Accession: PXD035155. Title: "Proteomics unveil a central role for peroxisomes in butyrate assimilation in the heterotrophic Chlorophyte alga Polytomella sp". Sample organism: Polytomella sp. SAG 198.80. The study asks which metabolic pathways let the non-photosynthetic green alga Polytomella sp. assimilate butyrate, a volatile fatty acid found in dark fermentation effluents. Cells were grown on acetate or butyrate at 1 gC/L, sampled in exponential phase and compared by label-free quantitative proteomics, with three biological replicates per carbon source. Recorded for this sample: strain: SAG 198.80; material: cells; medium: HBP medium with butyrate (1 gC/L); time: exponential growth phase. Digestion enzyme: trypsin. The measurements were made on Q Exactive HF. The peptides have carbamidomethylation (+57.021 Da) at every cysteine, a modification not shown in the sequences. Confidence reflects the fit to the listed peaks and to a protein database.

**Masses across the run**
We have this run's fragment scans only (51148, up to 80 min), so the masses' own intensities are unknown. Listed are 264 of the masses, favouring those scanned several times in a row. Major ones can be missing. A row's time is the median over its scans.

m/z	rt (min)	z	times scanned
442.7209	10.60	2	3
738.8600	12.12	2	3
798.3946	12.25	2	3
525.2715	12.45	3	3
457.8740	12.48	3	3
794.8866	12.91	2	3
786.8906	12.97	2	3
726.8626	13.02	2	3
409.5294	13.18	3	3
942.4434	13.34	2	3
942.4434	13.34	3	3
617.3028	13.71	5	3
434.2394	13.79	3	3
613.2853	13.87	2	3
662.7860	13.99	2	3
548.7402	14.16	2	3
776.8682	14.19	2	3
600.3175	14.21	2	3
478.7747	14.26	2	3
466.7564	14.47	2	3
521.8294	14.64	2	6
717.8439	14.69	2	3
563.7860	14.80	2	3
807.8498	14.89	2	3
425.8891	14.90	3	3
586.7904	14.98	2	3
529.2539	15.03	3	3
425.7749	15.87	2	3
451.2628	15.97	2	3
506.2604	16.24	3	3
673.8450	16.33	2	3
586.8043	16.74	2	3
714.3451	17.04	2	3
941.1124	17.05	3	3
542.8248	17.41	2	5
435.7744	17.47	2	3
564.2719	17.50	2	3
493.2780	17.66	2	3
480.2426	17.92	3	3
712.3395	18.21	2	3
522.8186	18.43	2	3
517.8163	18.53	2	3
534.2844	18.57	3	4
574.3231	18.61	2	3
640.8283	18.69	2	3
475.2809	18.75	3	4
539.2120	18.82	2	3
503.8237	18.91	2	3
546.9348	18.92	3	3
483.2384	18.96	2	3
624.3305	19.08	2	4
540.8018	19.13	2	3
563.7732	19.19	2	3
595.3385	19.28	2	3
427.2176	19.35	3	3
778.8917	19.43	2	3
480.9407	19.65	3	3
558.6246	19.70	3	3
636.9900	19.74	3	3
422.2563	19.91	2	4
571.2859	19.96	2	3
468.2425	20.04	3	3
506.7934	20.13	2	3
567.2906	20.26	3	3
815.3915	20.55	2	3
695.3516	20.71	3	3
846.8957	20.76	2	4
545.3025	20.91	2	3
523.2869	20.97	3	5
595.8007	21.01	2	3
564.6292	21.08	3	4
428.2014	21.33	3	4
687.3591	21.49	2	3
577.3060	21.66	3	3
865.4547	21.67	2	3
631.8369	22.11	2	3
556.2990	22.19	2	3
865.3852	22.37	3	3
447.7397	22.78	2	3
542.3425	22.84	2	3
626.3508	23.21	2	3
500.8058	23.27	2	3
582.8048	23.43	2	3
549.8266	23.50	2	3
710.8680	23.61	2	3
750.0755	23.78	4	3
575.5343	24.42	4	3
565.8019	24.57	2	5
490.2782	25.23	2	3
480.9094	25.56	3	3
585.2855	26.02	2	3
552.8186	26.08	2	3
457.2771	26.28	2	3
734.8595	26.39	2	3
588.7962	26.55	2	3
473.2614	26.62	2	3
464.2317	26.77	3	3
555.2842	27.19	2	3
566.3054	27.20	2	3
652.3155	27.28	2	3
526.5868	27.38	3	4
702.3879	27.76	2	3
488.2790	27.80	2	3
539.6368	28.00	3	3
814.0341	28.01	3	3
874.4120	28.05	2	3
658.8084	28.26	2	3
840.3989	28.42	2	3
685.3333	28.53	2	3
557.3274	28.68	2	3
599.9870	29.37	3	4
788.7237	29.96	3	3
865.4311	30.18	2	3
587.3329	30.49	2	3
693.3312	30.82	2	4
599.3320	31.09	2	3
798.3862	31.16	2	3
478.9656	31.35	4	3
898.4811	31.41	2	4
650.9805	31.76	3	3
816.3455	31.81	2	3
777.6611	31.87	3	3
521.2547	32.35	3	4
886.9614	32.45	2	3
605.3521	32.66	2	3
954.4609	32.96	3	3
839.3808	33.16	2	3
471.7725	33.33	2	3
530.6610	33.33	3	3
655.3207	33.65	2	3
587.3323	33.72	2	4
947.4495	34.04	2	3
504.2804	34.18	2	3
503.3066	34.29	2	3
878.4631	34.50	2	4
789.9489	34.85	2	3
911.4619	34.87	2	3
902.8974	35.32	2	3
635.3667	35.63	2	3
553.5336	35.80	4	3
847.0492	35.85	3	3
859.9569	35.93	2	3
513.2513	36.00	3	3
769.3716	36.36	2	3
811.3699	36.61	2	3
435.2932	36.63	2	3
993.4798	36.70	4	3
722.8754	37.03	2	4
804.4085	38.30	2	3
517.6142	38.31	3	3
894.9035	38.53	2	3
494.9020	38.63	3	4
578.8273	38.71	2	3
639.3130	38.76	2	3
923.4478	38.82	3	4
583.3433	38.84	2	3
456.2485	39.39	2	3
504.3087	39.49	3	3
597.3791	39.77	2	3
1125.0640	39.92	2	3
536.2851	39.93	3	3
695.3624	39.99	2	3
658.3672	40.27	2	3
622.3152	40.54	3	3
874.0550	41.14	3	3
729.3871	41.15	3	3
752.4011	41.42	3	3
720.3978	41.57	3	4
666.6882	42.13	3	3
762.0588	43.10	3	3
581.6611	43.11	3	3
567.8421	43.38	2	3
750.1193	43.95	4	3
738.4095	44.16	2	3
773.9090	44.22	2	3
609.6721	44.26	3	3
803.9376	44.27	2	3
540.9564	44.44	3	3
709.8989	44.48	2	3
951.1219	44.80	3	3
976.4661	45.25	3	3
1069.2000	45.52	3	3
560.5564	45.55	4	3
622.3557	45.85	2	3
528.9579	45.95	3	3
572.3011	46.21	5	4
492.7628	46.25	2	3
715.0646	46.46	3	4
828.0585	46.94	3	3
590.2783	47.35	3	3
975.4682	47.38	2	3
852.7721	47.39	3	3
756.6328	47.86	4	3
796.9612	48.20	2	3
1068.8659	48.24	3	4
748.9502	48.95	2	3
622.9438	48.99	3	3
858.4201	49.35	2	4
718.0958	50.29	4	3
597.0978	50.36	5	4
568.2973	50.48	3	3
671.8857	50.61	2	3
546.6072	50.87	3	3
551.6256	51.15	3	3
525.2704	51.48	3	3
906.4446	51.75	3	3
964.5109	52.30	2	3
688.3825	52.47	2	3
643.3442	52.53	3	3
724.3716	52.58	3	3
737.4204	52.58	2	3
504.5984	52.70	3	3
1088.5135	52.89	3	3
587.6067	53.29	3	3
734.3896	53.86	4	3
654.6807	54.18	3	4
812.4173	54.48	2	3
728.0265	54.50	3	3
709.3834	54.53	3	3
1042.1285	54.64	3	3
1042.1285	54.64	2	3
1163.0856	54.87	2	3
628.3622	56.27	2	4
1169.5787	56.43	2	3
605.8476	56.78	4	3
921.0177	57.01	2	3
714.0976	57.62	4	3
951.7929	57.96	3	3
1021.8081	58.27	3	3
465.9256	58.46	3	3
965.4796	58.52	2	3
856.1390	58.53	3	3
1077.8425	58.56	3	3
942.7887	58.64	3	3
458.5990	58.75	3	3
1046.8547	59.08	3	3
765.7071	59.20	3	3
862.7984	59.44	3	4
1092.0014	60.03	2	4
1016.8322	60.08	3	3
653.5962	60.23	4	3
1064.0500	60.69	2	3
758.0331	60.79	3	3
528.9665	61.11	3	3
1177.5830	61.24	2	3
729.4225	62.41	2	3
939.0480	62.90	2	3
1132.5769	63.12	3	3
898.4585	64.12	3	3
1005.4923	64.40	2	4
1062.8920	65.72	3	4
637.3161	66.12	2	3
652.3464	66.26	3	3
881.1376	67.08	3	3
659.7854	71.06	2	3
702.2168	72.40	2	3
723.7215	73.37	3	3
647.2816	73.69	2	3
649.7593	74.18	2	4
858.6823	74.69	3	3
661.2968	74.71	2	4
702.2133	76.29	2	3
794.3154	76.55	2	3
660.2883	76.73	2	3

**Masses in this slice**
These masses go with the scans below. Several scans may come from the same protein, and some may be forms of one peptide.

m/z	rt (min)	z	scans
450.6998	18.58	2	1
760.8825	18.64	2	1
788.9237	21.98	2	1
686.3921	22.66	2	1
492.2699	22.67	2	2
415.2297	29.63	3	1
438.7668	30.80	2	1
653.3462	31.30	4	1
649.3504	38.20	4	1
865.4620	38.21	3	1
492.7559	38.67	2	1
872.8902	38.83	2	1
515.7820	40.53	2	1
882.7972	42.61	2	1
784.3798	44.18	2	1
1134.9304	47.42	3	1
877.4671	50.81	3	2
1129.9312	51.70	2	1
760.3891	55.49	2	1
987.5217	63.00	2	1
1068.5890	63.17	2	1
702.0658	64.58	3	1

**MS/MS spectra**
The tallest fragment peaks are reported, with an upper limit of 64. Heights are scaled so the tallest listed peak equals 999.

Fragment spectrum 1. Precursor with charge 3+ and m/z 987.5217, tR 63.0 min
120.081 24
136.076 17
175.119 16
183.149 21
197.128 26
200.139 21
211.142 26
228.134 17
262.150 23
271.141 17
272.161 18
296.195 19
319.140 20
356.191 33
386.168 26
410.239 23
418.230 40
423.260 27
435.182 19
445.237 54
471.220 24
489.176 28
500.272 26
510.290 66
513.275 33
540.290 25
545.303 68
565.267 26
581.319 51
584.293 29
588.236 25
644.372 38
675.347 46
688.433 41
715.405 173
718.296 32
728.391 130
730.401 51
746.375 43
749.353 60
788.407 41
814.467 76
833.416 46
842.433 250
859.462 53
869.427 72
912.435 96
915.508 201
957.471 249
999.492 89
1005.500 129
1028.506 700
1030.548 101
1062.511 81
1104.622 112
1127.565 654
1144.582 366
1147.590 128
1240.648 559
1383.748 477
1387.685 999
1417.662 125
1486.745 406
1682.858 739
Ions assigned: 120.081 is imm F, 136.076 is imm Y, 175.119 is y(1), 197.128 is internal-VP, 200.139 is internal-VQ-CO, 228.134 is internal-VQ, 272.161 is internal-TVA, 296.195 is internal-VVP, 410.239 is internal-PVVN, 545.303 is y(4), 644.372 is y(5), 675.347 is b(6), 715.405 is y(6), 814.467 is y(7), 833.416 is y(15)-NH3^2+, 842.433 is b(8)-NH3, 859.462 is b(8), 915.508 is y(8), 1005.500 is b(9)-NH3, 1030.548 is y(9), 1062.511 is b(10)-NH3, 1127.565 is y(10)-NH3, 1144.582 is y(10), 1387.685 is y(12), 1486.745 is y(13), 1682.858 is y(15)
Putative peptide: NTFAQLLAYGVVPVVNENDTVAVQELR selected as M+1 0.98
Source protein: Aspartate/glutamate/uridylate kinase domain-containing protein (PPAR00522_LOCUS15397, A0A7S0VA30, Polytomella parva)

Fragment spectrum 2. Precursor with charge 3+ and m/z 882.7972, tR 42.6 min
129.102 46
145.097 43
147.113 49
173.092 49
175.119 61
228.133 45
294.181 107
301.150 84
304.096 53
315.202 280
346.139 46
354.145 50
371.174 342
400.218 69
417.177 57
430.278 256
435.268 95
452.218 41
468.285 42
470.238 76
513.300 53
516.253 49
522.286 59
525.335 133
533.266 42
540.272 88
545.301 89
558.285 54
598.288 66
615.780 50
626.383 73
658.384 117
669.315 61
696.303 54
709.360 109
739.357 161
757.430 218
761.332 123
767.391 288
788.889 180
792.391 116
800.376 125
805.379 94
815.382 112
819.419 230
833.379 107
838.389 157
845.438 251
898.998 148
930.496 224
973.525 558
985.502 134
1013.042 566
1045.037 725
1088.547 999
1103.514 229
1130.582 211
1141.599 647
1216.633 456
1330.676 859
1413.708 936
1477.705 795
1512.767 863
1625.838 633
Ions assigned: 145.097 is a(2), 173.092 is b(2), 175.119 is y(1), 228.133 is internal-GLG, 301.150 is b(3), 430.278 is y(4), 540.272 is b(6)-H2O, 545.301 is y(5), 558.285 is b(6), 598.288 is b(7)-NH3, 658.384 is y(6), 739.357 is y(13)^2+, 788.889 is y(14)^2+, 845.438 is y(15)^2+, 930.496 is y(17)^2+, 973.525 is y(9), 1013.042 is y(20)-CH4SO^2+, 1045.037 is y(20)^2+, 1088.547 is y(10), 1216.633 is y(11), 1330.676 is y(12), 1413.708 is b(15)-NH3, 1477.705 is y(13)
Putative peptide: TAQSGLGTAAVIVM[Oxidation]NKDTDVIDAIAR 0.99
Source protein: NADH dehydrogenase [ubiquinone] flavoprotein 1, mitochondrial (PPAR00522_LOCUS14001, A0A7S0V3A3, Polytomella parva)

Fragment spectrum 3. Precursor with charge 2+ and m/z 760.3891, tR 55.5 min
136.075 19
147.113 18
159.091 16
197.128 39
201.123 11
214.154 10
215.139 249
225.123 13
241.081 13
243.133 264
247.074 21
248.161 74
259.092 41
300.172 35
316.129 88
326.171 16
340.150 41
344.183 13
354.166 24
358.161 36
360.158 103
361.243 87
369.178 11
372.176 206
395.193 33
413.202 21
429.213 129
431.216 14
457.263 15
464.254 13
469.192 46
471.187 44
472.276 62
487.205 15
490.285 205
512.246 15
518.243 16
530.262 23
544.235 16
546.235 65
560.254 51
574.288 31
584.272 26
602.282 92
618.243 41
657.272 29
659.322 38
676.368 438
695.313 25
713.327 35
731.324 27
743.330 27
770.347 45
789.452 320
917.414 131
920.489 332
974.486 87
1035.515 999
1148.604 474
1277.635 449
Ions assigned: 147.113 is y(1), 159.091 is imm W, 215.139 is a(2), 225.123 is b(2)-H2O, 241.081 is internal-EE-H2O, 243.133 is b(2), 247.074 is internal-DM, 248.161 is y(2), 259.092 is internal-EE, 300.172 is internal-LW, 316.129 is internal-WE, 340.150 is internal-EID-H2O, 344.183 is a(3), 354.166 is b(3)-H2O, 358.161 is internal-EID, 360.158 is internal-IDM, 361.243 is y(3), 372.176 is b(3), 429.213 is internal-LWE, 472.276 is y(4)-H2O, 487.205 is internal-EEID, 490.285 is y(4), 530.262 is internal-WEIT, 546.235 is internal-DMLW, 560.254 is internal-MLWE, 676.368 is y(5), 731.324 is b(6), 789.452 is y(6), 920.489 is y(7), 1035.515 is y(8), 1148.604 is y(9), 1277.635 is y(10)
Putative peptide: LEEIDMLWEITK 0.99
Source protein: NADH dehydrogenase [ubiquinone] flavoprotein 1, mitochondrial (PPAR00522_LOCUS14001, A0A7S0V3A3, Polytomella parva)

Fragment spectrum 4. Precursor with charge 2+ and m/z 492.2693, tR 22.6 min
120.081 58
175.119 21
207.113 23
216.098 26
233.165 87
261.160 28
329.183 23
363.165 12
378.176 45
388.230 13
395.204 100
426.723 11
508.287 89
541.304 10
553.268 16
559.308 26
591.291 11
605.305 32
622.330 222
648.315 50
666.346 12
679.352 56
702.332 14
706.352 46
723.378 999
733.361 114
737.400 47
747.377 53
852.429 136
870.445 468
Ions assigned: 120.081 is imm F, 175.119 is y(1), 216.098 is internal-TN, 233.165 is a(2), 261.160 is b(2), 329.183 is internal-TNI, 363.165 is internal-FTN, 378.176 is y(3)-NH3, 395.204 is y(3), 426.723 is y(7)-H2O^2+, 508.287 is y(4), 605.305 is y(5)-NH3, 622.330 is y(5), 706.352 is y(6)-NH3, 723.378 is y(6), 852.429 is y(7)-H2O, 870.445 is y(7)
Putative peptide: IFTNIYGR 0.99
Source protein: NADH dehydrogenase [ubiquinone] flavoprotein 1, mitochondrial (PPAR00522_LOCUS14001, A0A7S0V3A3, Polytomella parva)

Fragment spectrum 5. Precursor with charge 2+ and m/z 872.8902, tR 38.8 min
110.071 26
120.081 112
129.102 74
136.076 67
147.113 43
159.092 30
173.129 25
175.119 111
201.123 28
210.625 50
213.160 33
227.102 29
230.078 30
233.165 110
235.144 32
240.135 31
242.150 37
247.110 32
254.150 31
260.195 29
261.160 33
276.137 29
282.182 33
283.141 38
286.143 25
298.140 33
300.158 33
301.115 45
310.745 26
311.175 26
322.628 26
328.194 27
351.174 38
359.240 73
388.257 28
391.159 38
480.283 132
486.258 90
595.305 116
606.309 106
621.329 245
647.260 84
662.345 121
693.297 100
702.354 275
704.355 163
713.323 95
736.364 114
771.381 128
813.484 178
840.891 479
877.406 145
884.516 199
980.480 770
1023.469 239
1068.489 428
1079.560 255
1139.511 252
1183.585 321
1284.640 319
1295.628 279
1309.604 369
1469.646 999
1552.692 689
Ions assigned: 120.081 is imm F, 175.119 is y(1), 276.137 is b(2), 359.240 is y(3), 621.329 is y(5), 736.364 is y(6), 840.891 is precursor-CH4SO^2+, 980.480 is y(8), 1079.560 is y(9), 1309.604 is y(11), 1469.646 is y(12)
Putative peptide: KM[Oxidation]CDDVIMDFDALR 0.99
Source protein: NADH dehydrogenase [ubiquinone] flavoprotein 1, mitochondrial (PPAR00522_LOCUS14001, A0A7S0V3A3, Polytomella parva)

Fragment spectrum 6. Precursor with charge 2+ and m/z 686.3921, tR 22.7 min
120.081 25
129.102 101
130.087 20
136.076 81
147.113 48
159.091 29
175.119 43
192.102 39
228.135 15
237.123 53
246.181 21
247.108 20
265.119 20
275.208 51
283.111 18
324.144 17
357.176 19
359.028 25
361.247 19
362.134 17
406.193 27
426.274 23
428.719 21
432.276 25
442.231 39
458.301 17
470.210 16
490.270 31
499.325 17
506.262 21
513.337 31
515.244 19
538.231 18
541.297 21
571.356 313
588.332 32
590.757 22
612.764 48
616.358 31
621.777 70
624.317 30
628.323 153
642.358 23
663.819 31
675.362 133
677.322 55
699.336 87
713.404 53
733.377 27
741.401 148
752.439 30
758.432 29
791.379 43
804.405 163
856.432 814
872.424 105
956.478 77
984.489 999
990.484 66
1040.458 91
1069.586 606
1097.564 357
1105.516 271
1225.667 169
Ions assigned: 129.102 is y(1)-H2O, 130.087 is y(1)-NH3, 147.113 is y(1), 159.091 is imm W, 275.208 is y(2), 357.176 is internal-IDQ, 428.719 is b(7)^2+, 499.325 is y(4)-NH3, 628.323 is b(5), 741.401 is b(6), 856.432 is b(7), 984.489 is b(8), 1097.564 is b(9), 1225.667 is b(10)
Putative peptide: GRDWIIDQIKK 0.98
Source protein: NADH dehydrogenase [ubiquinone] flavoprotein 1, mitochondrial (PPAR00522_LOCUS14001, A0A7S0V3A3, Polytomella parva)
Apparently also in the isolation window: YTDWENEATLK (2+, m/z 685.32): 265.119 is b(2), 361.247 is y(3), 675.362 is y(6), 804.405 is y(7), 990.484 is y(8), 1105.516 is y(9)

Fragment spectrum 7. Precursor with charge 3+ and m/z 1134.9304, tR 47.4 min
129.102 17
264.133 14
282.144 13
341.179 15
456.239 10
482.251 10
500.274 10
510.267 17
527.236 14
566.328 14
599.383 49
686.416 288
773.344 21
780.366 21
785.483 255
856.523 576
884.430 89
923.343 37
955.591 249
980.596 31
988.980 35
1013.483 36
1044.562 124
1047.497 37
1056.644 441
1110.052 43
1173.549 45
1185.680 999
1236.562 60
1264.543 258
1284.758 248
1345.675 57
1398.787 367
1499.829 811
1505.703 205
Ions assigned: 510.267 is internal-PPFPA, 566.328 is b(5)-NH3, 599.383 is y(5), 686.416 is y(6), 785.483 is y(7), 856.523 is y(8), 955.591 is y(9), 1056.644 is y(10), 1185.680 is y(11), 1284.758 is y(12), 1345.675 is b(13), 1398.787 is y(13), 1499.829 is y(14), 1505.703 is b(14)
Putative peptide: LKPPFPAGM[Oxidation]GLYGCPTTVTNVETVAVSPTILR 0.90
Source protein: NADH dehydrogenase [ubiquinone] flavoprotein 1, mitochondrial (PPAR00522_LOCUS14001, A0A7S0V3A3, Polytomella parva)

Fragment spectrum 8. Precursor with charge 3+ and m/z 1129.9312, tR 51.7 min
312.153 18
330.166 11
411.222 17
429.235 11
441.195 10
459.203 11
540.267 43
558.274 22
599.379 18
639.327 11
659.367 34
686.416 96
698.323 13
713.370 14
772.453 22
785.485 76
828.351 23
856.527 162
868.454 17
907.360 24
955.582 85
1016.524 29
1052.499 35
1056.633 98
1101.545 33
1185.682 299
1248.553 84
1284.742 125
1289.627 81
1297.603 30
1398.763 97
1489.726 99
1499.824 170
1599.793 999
Ions assigned: 312.153 is internal-VET-H2O, 330.166 is internal-VET, 599.379 is y(5), 686.416 is y(6), 785.485 is y(7), 856.527 is y(8), 955.582 is y(9), 1056.633 is y(10), 1101.545 is b(21)^2+, 1185.682 is y(11), 1284.742 is y(12), 1398.763 is y(13), 1489.726 is b(14), 1499.824 is y(14)
Putative peptide: LKPPFPAGMGLYGCPTTVTNVETVAVSPTILR selected as M+1 0.90
Source protein: NADH dehydrogenase [ubiquinone] flavoprotein 1, mitochondrial (PPAR00522_LOCUS14001, A0A7S0V3A3, Polytomella parva)

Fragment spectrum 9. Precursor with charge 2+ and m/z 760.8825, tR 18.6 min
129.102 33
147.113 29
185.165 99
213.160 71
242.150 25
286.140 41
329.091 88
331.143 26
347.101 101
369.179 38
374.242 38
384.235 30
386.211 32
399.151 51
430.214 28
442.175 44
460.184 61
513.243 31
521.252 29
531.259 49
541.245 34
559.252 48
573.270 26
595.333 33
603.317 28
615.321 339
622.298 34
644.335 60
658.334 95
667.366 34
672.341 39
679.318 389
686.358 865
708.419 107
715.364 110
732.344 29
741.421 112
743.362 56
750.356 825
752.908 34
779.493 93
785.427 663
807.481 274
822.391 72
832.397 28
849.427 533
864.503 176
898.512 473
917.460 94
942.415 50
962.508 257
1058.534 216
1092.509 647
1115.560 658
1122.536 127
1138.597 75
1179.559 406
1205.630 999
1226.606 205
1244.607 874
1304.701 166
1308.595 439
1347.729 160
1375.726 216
Ions assigned: 185.165 is a(2), 213.160 is b(2), 286.140 is internal-VEG, 329.091 is internal-EGC-H2O, 331.143 is internal-GCL, 347.101 is internal-EGC, 386.211 is y(4)-CH4SO, 430.214 is internal-GCLV, 460.184 is internal-EGCL, 521.252 is y(5), 531.259 is a(5), 541.245 is b(5)-H2O, 559.252 is b(5), 615.321 is y(7)-CH4SO, 622.298 is y(6), 672.341 is b(6), 679.318 is y(7), 686.358 is y(8)-CH4SO, 732.344 is y(8)-H2O, 750.356 is y(8), 785.427 is y(9)-CH4SO, 832.397 is y(9)-NH3, 849.427 is y(9), 898.512 is y(10)-CH4SO, 962.508 is y(10), 1058.534 is y(11)-CH4SO, 1115.560 is y(12)-CH4SO, 1122.536 is y(11), 1179.559 is y(12), 1244.607 is y(13)-CH4SO, 1308.595 is y(13)
Putative peptide: LVEGCLVAGTAM[Oxidation]GAR 0.99
Source protein: NADH dehydrogenase [ubiquinone] flavoprotein 1, mitochondrial (PPAR00522_LOCUS14001, A0A7S0V3A3, Polytomella parva)
Apparently also in the isolation window: NRIPGGIVGPEDVAK (2+, m/z 761.42): 147.113 is y(1), 384.235 is b(3), 595.333 is b(6), 708.419 is b(7), 715.364 is y(7), 807.481 is b(8), 864.503 is b(9), 1205.630 is b(12), 1304.701 is b(13), 1375.726 is b(14)

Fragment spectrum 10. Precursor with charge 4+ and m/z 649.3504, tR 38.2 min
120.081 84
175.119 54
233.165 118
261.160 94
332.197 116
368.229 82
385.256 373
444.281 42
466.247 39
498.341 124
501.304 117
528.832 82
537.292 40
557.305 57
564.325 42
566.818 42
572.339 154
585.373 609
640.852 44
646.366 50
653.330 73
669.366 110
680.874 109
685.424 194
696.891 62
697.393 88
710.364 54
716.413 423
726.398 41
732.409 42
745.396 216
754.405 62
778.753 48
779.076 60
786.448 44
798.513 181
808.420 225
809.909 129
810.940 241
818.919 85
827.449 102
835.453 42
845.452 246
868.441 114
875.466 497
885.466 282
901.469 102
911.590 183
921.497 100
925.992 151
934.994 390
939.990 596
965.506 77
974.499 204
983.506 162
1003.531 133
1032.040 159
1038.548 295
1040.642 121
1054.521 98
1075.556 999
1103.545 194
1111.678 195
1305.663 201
Ions assigned: 120.081 is imm F, 175.119 is y(1), 233.165 is a(2), 261.160 is b(2), 332.197 is b(3), 368.229 is y(3)-NH3, 385.256 is y(3), 498.341 is y(4), 585.373 is y(5), 646.366 is b(12)^2+, 696.891 is b(13)^2+, 697.393 is b(13)^2+ M+1, 716.413 is y(6), 726.398 is b(7), 778.753 is y(21)^3+, 810.940 is b(15)^2+, 827.449 is y(7)-H2O, 845.452 is y(7), 875.466 is b(16)^2+, 885.466 is y(15)^2+, 921.497 is b(9)-H2O, 925.992 is y(16)-H2O^2+, 934.994 is y(16)^2+, 939.990 is b(17)^2+, 974.499 is y(8), 1003.531 is y(17)^2+, 1032.040 is y(18)^2+, 1075.556 is y(19)^2+, 1103.545 is y(9)
Putative peptide: LFAISGHVNRPVTVEEEMSIPLR 0.99
Source protein: NADH dehydrogenase [ubiquinone] flavoprotein 1, mitochondrial (PPAR00522_LOCUS14001, A0A7S0V3A3, Polytomella parva)

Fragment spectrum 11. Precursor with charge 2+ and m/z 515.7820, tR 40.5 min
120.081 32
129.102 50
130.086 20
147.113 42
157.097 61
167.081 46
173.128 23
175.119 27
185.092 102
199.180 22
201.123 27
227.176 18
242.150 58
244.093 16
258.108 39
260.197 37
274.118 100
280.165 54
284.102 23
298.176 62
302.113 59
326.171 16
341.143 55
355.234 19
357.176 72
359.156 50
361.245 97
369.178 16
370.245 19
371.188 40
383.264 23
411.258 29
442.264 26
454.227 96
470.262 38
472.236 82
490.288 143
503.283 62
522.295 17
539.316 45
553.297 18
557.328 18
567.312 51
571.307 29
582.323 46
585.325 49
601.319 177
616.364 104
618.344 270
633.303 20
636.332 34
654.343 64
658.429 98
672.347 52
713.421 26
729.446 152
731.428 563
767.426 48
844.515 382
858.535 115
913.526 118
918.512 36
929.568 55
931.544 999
Ions assigned: 129.102 is y(1)-H2O, 130.086 is y(1)-NH3, 147.113 is y(1), 260.197 is y(2), 274.118 is a(2), 284.102 is b(2)-H2O, 302.113 is b(2), 370.245 is y(3)-H2O, 503.283 is y(4), 616.364 is y(5), 729.446 is y(6)
Putative peptide: DWIIDQIK 0.90
Source protein: NADH dehydrogenase [ubiquinone] flavoprotein 1, mitochondrial (PPAR00522_LOCUS14001, A0A7S0V3A3, Polytomella parva)

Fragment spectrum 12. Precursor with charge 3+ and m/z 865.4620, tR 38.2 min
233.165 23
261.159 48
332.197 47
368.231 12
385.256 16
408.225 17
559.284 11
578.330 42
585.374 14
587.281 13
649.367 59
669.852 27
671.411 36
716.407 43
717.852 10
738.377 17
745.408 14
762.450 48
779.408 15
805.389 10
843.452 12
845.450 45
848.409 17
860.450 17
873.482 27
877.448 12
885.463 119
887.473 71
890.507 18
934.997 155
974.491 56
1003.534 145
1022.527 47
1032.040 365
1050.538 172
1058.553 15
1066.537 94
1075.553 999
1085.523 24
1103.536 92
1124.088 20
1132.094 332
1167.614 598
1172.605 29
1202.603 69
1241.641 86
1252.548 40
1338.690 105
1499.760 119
Same neutral mass as scan 10, in a different charge state and at about the same time. Shared peaks include scan 10's y(7), y(8), y(9), y(15)^2+, y(16)^2+, y(17)^2+, y(18)^2+ and y(19)^2+.
Ions assigned: 233.165 is a(2), 261.159 is b(2), 332.197 is b(3), 368.231 is y(3)-NH3, 385.256 is y(3), 585.374 is y(5), 716.407 is y(6), 845.450 is y(7), 885.463 is y(15)^2+, 934.997 is y(16)^2+, 974.491 is y(8), 1003.534 is y(17)^2+, 1032.040 is y(18)^2+, 1066.537 is y(19)-H2O^2+, 1075.553 is y(19)^2+, 1085.523 is y(9)-H2O, 1103.536 is y(9), 1132.094 is y(20)^2+, 1167.614 is y(21)^2+, 1202.603 is y(10), 1499.760 is y(13)
Putative peptide: LFAISGHVNRPVTVEEEMSIPLR 0.99
Source protein: NADH dehydrogenase [ubiquinone] flavoprotein 1, mitochondrial (PPAR00522_LOCUS14001, A0A7S0V3A3, Polytomella parva)

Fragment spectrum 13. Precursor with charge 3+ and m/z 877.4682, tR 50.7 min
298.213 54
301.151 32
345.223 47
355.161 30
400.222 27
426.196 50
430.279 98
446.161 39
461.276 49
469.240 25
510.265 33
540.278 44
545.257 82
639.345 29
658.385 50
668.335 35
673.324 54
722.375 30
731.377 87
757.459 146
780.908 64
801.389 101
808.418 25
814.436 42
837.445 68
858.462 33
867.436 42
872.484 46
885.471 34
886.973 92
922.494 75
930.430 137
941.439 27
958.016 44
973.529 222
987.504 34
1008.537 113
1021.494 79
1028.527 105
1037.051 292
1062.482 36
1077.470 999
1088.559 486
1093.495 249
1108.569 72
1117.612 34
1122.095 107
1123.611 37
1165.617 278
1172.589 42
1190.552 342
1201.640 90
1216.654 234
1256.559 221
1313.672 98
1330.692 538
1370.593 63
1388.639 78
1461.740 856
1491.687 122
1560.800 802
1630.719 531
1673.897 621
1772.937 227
Compared with scan 2, this peptide measures about 15.99 Da lighter. Shared peaks include that scan's b(3), y(4), y(6), y(9), y(10), y(11) and y(12). Moved by the same mass, divided by the ion's charge: scan 2's y(13) to 1461.740, y(13)^2+ to 731.377, y(14)^2+ to 780.908, y(15)^2+ to 837.445, y(17)^2+ to 922.494.
Ions assigned: 301.151 is b(3), 430.279 is y(4), 540.278 is b(6)-H2O, 658.385 is y(6), 722.375 is y(13)-H2O^2+, 731.377 is y(13)^2+, 757.459 is y(7), 780.908 is y(14)^2+, 837.445 is y(15)^2+, 872.484 is y(8), 886.973 is y(16)^2+, 922.494 is y(17)^2+, 958.016 is y(18)^2+, 973.529 is y(9), 1008.537 is y(19)^2+, 1028.527 is y(20)-NH3^2+, 1037.051 is y(20)^2+, 1088.559 is y(10), 1122.095 is y(22)^2+, 1165.617 is y(23)^2+, 1216.654 is y(11), 1313.672 is y(12)-NH3, 1330.692 is y(12), 1461.740 is y(13), 1560.800 is y(14), 1673.897 is y(15), 1772.937 is y(16)
Putative peptide: TAQSGLGTAAVIVMNKDTDVIDAIAR 0.99
Source protein: NADH dehydrogenase [ubiquinone] flavoprotein 1, mitochondrial (PPAR00522_LOCUS14001, A0A7S0V3A3, Polytomella parva)

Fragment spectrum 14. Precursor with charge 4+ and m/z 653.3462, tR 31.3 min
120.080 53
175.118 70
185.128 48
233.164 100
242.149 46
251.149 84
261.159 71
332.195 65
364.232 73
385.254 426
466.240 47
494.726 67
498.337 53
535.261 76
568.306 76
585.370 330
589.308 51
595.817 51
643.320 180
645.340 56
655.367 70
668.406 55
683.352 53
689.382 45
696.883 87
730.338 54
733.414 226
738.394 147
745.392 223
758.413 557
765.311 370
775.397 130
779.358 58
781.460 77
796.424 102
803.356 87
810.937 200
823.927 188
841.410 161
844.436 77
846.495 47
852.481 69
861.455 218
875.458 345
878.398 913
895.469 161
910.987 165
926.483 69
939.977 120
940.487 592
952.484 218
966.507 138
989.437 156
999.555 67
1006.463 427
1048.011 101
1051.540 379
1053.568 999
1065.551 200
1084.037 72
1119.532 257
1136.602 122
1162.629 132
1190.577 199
Relative to scan 10, this peptide measures about 15.98 Da heavier. Recurring here: scan 10's b(13)^2+, b(15)^2+, b(16)^2+, b(17)^2+, y(1), y(3), y(4) and y(5). Shifted by that mass: that scan's y(7) to 861.455, y(9) to 1119.532.
Ions assigned: 120.080 is imm F, 175.118 is y(1), 233.164 is a(2), 261.159 is b(2), 332.195 is b(3), 385.254 is y(3), 498.337 is y(4), 585.370 is y(5), 668.406 is y(6)-CH4SO, 696.883 is b(13)^2+, 810.937 is b(15)^2+, 861.455 is y(7), 875.458 is b(16)^2+, 926.483 is y(8)-CH4SO, 939.977 is b(17)^2+, 1048.011 is b(19)-H2O^2+, 1119.532 is y(9)
Putative peptide: LFAISGHVNRPVTVEEEM[Oxidation]SIPLR 0.99
Source protein: NADH dehydrogenase [ubiquinone] flavoprotein 1, mitochondrial (PPAR00522_LOCUS14001, A0A7S0V3A3, Polytomella parva)

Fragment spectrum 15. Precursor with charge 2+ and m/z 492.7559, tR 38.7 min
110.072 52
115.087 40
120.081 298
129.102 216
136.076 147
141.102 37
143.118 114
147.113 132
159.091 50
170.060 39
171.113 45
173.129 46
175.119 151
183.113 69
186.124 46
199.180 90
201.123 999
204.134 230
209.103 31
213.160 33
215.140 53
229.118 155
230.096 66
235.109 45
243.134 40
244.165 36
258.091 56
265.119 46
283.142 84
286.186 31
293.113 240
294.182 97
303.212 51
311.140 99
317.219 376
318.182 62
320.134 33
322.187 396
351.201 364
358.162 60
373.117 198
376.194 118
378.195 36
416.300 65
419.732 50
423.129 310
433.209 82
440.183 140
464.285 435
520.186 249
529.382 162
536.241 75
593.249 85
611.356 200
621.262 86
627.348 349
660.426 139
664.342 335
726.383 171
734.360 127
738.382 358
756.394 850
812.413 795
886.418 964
Ions assigned: 120.081 is imm F, 129.102 is y(1)-H2O, 136.076 is imm Y, 147.113 is y(1), 186.124 is y(2)-H2O, 201.123 is a(2), 204.134 is y(2), 229.118 is b(2), 317.219 is y(3), 318.182 is internal-FLG, 358.162 is b(3), 440.183 is internal-EYF, 464.285 is y(4), 627.348 is y(5), 738.382 is y(6)-H2O, 756.394 is y(6)
Putative peptide: DLEYFLGK 0.99
Source protein: Heme oxygenase (PPAR00522_LOCUS3489, A0A7S0Y954, Polytomella parva)

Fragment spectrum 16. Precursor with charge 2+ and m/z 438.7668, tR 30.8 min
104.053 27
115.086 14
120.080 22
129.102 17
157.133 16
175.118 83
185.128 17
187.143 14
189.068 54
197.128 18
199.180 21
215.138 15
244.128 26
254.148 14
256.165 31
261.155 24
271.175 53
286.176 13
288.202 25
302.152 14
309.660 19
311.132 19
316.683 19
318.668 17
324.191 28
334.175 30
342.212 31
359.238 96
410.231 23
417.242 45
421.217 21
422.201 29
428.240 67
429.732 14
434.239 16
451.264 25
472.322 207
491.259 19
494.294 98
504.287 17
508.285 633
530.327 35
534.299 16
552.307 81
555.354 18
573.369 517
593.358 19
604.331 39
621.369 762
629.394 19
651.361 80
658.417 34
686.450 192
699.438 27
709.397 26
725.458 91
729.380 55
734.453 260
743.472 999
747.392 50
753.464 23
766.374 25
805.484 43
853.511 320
Ions assigned: 115.086 is a(2), 175.118 is y(1), 256.165 is b(3), 271.175 is y(2)-NH3, 288.202 is y(2), 334.175 is internal-LGY, 434.239 is y(3)-NH3, 451.264 is y(3), 491.259 is y(4)-NH3, 508.285 is y(4), 621.369 is y(5), 734.453 is y(6), 805.484 is y(7)
Putative peptide: AAILGYLR 0.99
Source protein: Heme oxygenase (PPAR00522_LOCUS3489, A0A7S0Y954, Polytomella parva)

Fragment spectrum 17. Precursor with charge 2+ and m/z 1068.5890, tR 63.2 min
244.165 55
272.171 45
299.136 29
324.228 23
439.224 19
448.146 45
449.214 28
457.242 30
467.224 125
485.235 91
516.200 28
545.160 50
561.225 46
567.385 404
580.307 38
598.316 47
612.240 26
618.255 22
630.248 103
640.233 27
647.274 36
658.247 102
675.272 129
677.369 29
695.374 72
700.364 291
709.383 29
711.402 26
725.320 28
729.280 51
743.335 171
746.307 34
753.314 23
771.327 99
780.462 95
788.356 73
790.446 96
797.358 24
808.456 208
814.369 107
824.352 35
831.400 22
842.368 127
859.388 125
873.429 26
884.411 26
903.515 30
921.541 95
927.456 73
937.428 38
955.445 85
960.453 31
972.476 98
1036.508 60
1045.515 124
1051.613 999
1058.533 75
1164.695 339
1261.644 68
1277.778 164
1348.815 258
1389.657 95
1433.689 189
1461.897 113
Ions assigned: 244.165 is y(2), 299.136 is internal-PGGS, 324.228 is internal-IIP, 448.146 is b(4), 485.235 is internal-PGGSSV, 545.160 is b(5)-NH3, 561.225 is internal-W[Dioxidation]DNL, 567.385 is y(5), 647.274 is a(6), 658.247 is b(6)-NH3, 675.272 is b(6), 771.327 is b(7)-NH3, 788.356 is b(7), 831.400 is a(8), 842.368 is b(8)-NH3, 859.388 is b(8), 955.445 is b(9)-NH3, 972.476 is b(9), 1051.613 is y(11), 1164.695 is y(12), 1277.778 is y(13), 1348.815 is y(14), 1461.897 is y(15)
Putative peptide: GGW[Dioxidation]DNLLAIIPGGSSVPLLPK 0.35; else other 0.65
Source protein: NADH dehydrogenase [ubiquinone] flavoprotein 1, mitochondrial (PPAR00522_LOCUS14001, A0A7S0V3A3, Polytomella parva), if the peptide is right

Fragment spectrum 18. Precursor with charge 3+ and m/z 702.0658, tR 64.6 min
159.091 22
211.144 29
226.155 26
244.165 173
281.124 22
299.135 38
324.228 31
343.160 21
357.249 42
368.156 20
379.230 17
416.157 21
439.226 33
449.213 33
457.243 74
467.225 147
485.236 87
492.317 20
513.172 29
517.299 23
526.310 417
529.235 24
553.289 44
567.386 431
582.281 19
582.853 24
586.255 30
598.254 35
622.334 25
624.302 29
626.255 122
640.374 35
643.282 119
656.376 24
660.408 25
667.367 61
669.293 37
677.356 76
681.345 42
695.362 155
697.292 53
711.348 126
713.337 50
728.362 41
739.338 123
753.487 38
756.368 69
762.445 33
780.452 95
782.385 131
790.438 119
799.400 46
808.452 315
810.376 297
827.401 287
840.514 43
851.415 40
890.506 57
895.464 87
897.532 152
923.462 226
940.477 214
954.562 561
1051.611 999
Ions assigned: 159.091 is imm W, 211.144 is internal-IP, 226.155 is y(2)-H2O, 244.165 is y(2), 299.135 is internal-PGGS, 324.228 is internal-IIP, 343.160 is internal-DNL, 357.249 is y(3), 416.157 is b(4), 485.236 is internal-PGGSSV, 513.172 is b(5)-NH3, 517.299 is y(11)-H2O^2+, 526.310 is y(11)^2+, 567.386 is y(5), 582.853 is y(12)^2+, 626.255 is b(6)-NH3, 643.282 is b(6), 739.338 is b(7)-NH3, 753.487 is y(7), 756.368 is b(7), 810.376 is b(8)-NH3, 827.401 is b(8), 840.514 is y(8), 897.532 is y(9), 923.462 is b(9)-NH3, 940.477 is b(9), 954.562 is y(10), 1051.611 is y(11)
Putative peptide: GGWDNLLAIIPGGSSVPLLPK 0.99
Source protein: NADH dehydrogenase [ubiquinone] flavoprotein 1, mitochondrial (PPAR00522_LOCUS14001, A0A7S0V3A3, Polytomella parva)

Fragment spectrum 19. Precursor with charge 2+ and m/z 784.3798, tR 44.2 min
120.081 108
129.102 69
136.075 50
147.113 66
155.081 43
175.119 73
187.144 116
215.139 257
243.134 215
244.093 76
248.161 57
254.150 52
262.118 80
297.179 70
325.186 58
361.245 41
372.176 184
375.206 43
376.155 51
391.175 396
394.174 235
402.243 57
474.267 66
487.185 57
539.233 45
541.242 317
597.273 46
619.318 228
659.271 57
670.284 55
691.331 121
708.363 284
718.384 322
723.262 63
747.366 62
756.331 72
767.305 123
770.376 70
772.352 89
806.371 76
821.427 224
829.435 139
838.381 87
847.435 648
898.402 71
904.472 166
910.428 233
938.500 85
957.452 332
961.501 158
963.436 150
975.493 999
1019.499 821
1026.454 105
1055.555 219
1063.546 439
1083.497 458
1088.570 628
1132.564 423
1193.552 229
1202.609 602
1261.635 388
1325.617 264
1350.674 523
Against scan 3, the neutral mass is about 47.98 Da heavier. The peaks in common include scan 3's b(2), b(3), y(1), y(2) and y(3). Shifted by that mass: scan 3's y(8) to 1083.497, y(10) to 1325.617.
Ions assigned: 129.102 is y(1)-H2O, 147.113 is y(1), 215.139 is a(2), 243.134 is b(2), 248.161 is y(2), 361.245 is y(3), 372.176 is b(3), 691.331 is y(5)-NH3, 708.363 is y(5), 904.472 is y(7)-CH4SO, 1019.499 is y(8)-CH4SO, 1083.497 is y(8), 1261.635 is y(10)-CH4SO, 1325.617 is y(10)
Putative peptide: LEEIDM[Oxidation]LW[Dioxidation]EITK 0.85; else other 0.15
Source protein: NADH dehydrogenase [ubiquinone] flavoprotein 1, mitochondrial (PPAR00522_LOCUS14001, A0A7S0V3A3, Polytomella parva)

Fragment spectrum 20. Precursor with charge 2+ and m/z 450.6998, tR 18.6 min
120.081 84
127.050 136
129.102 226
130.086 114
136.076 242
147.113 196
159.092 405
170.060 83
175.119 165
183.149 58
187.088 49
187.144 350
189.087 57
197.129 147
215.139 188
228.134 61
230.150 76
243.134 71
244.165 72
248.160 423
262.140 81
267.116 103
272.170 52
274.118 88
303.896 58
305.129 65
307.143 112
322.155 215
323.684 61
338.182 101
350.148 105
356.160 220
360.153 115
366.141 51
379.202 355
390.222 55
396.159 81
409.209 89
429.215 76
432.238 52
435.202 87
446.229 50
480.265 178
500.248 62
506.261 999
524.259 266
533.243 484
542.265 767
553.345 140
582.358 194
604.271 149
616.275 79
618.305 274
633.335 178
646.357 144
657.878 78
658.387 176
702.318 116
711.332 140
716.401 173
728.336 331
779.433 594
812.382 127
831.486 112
Ions assigned: 129.102 is y(1)-H2O, 130.086 is y(1)-NH3, 136.076 is imm Y, 147.113 is y(1), 159.092 is imm W, 230.150 is y(2)-H2O, 248.160 is y(2), 356.160 is y(5)-NH3^2+, 379.202 is y(3), 396.159 is internal-YMT, 524.259 is y(4)-H2O, 542.265 is y(4)
Putative peptide: GDWYMTK 0.95
Source protein: NADH dehydrogenase [ubiquinone] flavoprotein 1, mitochondrial (PPAR00522_LOCUS14001, A0A7S0V3A3, Polytomella parva)

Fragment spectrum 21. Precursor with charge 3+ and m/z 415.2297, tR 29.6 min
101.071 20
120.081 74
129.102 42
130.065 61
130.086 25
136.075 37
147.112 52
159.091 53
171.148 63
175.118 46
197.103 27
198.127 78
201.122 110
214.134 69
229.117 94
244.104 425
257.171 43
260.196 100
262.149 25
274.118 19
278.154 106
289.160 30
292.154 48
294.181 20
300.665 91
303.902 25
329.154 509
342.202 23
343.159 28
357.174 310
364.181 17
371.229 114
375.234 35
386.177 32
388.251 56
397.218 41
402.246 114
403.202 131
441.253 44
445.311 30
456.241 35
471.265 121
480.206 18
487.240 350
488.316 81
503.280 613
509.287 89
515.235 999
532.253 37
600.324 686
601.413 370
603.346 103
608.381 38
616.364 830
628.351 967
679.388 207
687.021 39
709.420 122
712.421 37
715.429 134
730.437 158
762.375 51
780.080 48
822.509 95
Compared with scan 11, the neutral mass is about 213.12 Da heavier. Shared peaks include scan 11's y(1), y(2), y(4) and y(5). Shifted by that mass: that scan's b(2) to 515.235 (b(4) here).
Ions assigned: 101.071 is imm Q, 129.102 is y(1)-H2O, 130.086 is y(1)-NH3, 147.112 is y(1), 159.091 is imm W, 197.103 is b(2)-NH3, 260.196 is y(2), 329.154 is b(3), 342.202 is internal-IID, 357.174 is internal-IDQ, 371.229 is y(3)-NH3, 388.251 is y(3), 487.240 is a(4), 503.280 is y(4), 515.235 is b(4), 616.364 is y(5), 712.421 is y(6)-NH3
Putative peptide: GRDWIIDQIK 0.99
Source protein: NADH dehydrogenase [ubiquinone] flavoprotein 1, mitochondrial (PPAR00522_LOCUS14001, A0A7S0V3A3, Polytomella parva)

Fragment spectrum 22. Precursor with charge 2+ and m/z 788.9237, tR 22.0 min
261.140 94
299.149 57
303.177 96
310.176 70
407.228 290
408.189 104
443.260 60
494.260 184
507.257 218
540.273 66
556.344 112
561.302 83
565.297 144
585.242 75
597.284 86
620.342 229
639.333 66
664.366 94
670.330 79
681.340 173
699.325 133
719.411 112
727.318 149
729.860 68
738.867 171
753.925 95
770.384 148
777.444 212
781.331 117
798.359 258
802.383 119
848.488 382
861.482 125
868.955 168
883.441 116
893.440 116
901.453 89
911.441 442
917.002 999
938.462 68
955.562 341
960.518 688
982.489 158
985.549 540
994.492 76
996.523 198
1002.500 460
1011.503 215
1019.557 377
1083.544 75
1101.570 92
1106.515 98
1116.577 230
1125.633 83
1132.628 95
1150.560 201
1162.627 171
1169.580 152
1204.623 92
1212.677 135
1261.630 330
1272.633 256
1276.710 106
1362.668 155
Relative to scan 13, this peptide measures about 1053.55 Da lighter. Shifted by that mass: scan 13's y(13) to 408.189 (y(3) here), y(14) to 507.257 (y(4) here), y(15) to 620.342 (y(5) here).
Ions assigned: 408.189 is y(3), 443.260 is y(4)-CH4SO, 507.257 is y(4), 540.273 is b(6)-H2O, 556.344 is y(5)-CH4SO, 620.342 is y(5), 699.325 is b(8)-NH3, 719.411 is y(6), 861.482 is y(8), 1019.557 is y(10), 1132.628 is y(11)
Putative peptide: TAQSGLGTAAVIVM[Oxidation]NK 0.90
Source protein: NADH dehydrogenase [ubiquinone] flavoprotein 1, mitochondrial (PPAR00522_LOCUS14001, A0A7S0V3A3, Polytomella parva)

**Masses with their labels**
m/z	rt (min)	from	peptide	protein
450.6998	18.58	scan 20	GDWYMTK	NADH dehydrogenase [ubiquinone] flavoprotein 1, mitochondrial (A0A7S0V3A3)
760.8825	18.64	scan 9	LVEGCLVAGTAM[Oxidation]GAR	NADH dehydrogenase [ubiquinone] flavoprotein 1, mitochondrial (A0A7S0V3A3)
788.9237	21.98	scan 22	TAQSGLGTAAVIVM[Oxidation]NK	NADH dehydrogenase [ubiquinone] flavoprotein 1, mitochondrial (A0A7S0V3A3)
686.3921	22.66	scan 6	GRDWIIDQIKK	NADH dehydrogenase [ubiquinone] flavoprotein 1, mitochondrial (A0A7S0V3A3)
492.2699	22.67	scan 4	IFTNIYGR	NADH dehydrogenase [ubiquinone] flavoprotein 1, mitochondrial (A0A7S0V3A3)
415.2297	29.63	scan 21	GRDWIIDQIK	NADH dehydrogenase [ubiquinone] flavoprotein 1, mitochondrial (A0A7S0V3A3)
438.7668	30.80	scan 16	AAILGYLR	Heme oxygenase (A0A7S0Y954)
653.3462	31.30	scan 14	LFAISGHVNRPVTVEEEM[Oxidation]SIPLR	NADH dehydrogenase [ubiquinone] flavoprotein 1, mitochondrial (A0A7S0V3A3)
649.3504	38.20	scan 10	LFAISGHVNRPVTVEEEMSIPLR	NADH dehydrogenase [ubiquinone] flavoprotein 1, mitochondrial (A0A7S0V3A3)
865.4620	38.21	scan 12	LFAISGHVNRPVTVEEEMSIPLR	NADH dehydrogenase [ubiquinone] flavoprotein 1, mitochondrial (A0A7S0V3A3)
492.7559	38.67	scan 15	DLEYFLGK	Heme oxygenase (A0A7S0Y954)
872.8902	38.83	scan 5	KM[Oxidation]CDDVIMDFDALR	NADH dehydrogenase [ubiquinone] flavoprotein 1, mitochondrial (A0A7S0V3A3)
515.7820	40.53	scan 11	DWIIDQIK	NADH dehydrogenase [ubiquinone] flavoprotein 1, mitochondrial (A0A7S0V3A3)
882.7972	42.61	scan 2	TAQSGLGTAAVIVM[Oxidation]NKDTDVIDAIAR	NADH dehydrogenase [ubiquinone] flavoprotein 1, mitochondrial (A0A7S0V3A3)
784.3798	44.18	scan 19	LEEIDM[Oxidation]LW[Dioxidation]EITK	NADH dehydrogenase [ubiquinone] flavoprotein 1, mitochondrial (A0A7S0V3A3)
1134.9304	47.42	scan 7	LKPPFPAGM[Oxidation]GLYGCPTTVTNVETVAVSPTILR	NADH dehydrogenase [ubiquinone] flavoprotein 1, mitochondrial (A0A7S0V3A3)
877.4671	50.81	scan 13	TAQSGLGTAAVIVMNKDTDVIDAIAR	NADH dehydrogenase [ubiquinone] flavoprotein 1, mitochondrial (A0A7S0V3A3)
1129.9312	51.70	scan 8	LKPPFPAGMGLYGCPTTVTNVETVAVSPTILR selected as M+1	NADH dehydrogenase [ubiquinone] flavoprotein 1, mitochondrial (A0A7S0V3A3)
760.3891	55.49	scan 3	LEEIDMLWEITK	NADH dehydrogenase [ubiquinone] flavoprotein 1, mitochondrial (A0A7S0V3A3)
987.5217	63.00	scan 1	NTFAQLLAYGVVPVVNENDTVAVQELR selected as M+1	Aspartate/glutamate/uridylate kinase domain-containing protein (A0A7S0VA30)
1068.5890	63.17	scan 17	GGW[Dioxidation]DNLLAIIPGGSSVPLLPK (only a guess)	NADH dehydrogenase [ubiquinone] flavoprotein 1, mitochondrial (A0A7S0V3A3), if the peptide is right
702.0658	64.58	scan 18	GGWDNLLAIIPGGSSVPLLPK	NADH dehydrogenase [ubiquinone] flavoprotein 1, mitochondrial (A0A7S0V3A3)

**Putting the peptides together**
- Scans 2, 3, 4, 5, 6, 7, 8, 9, 10, 11, 12, 13, 14, 18, 19, 20, 21 and 22: 13 peptides of NADH dehydrogenase [ubiquinone] flavoprotein 1, mitochondrial (PPAR00522_LOCUS14001, A0A7S0V3A3, Polytomella parva). These scans cover residues 46-53, 65-71, 77-87, 143-157, 230-261, 280-302, 314-374 and 411-422 of its 466 residues. Scan 17 may belong here too.
- Scans 15 and 16: 2 peptides of Heme oxygenase (PPAR00522_LOCUS3489, A0A7S0Y954, Polytomella parva). These scans cover residues 100-107 and 231-238 of its 267 residues.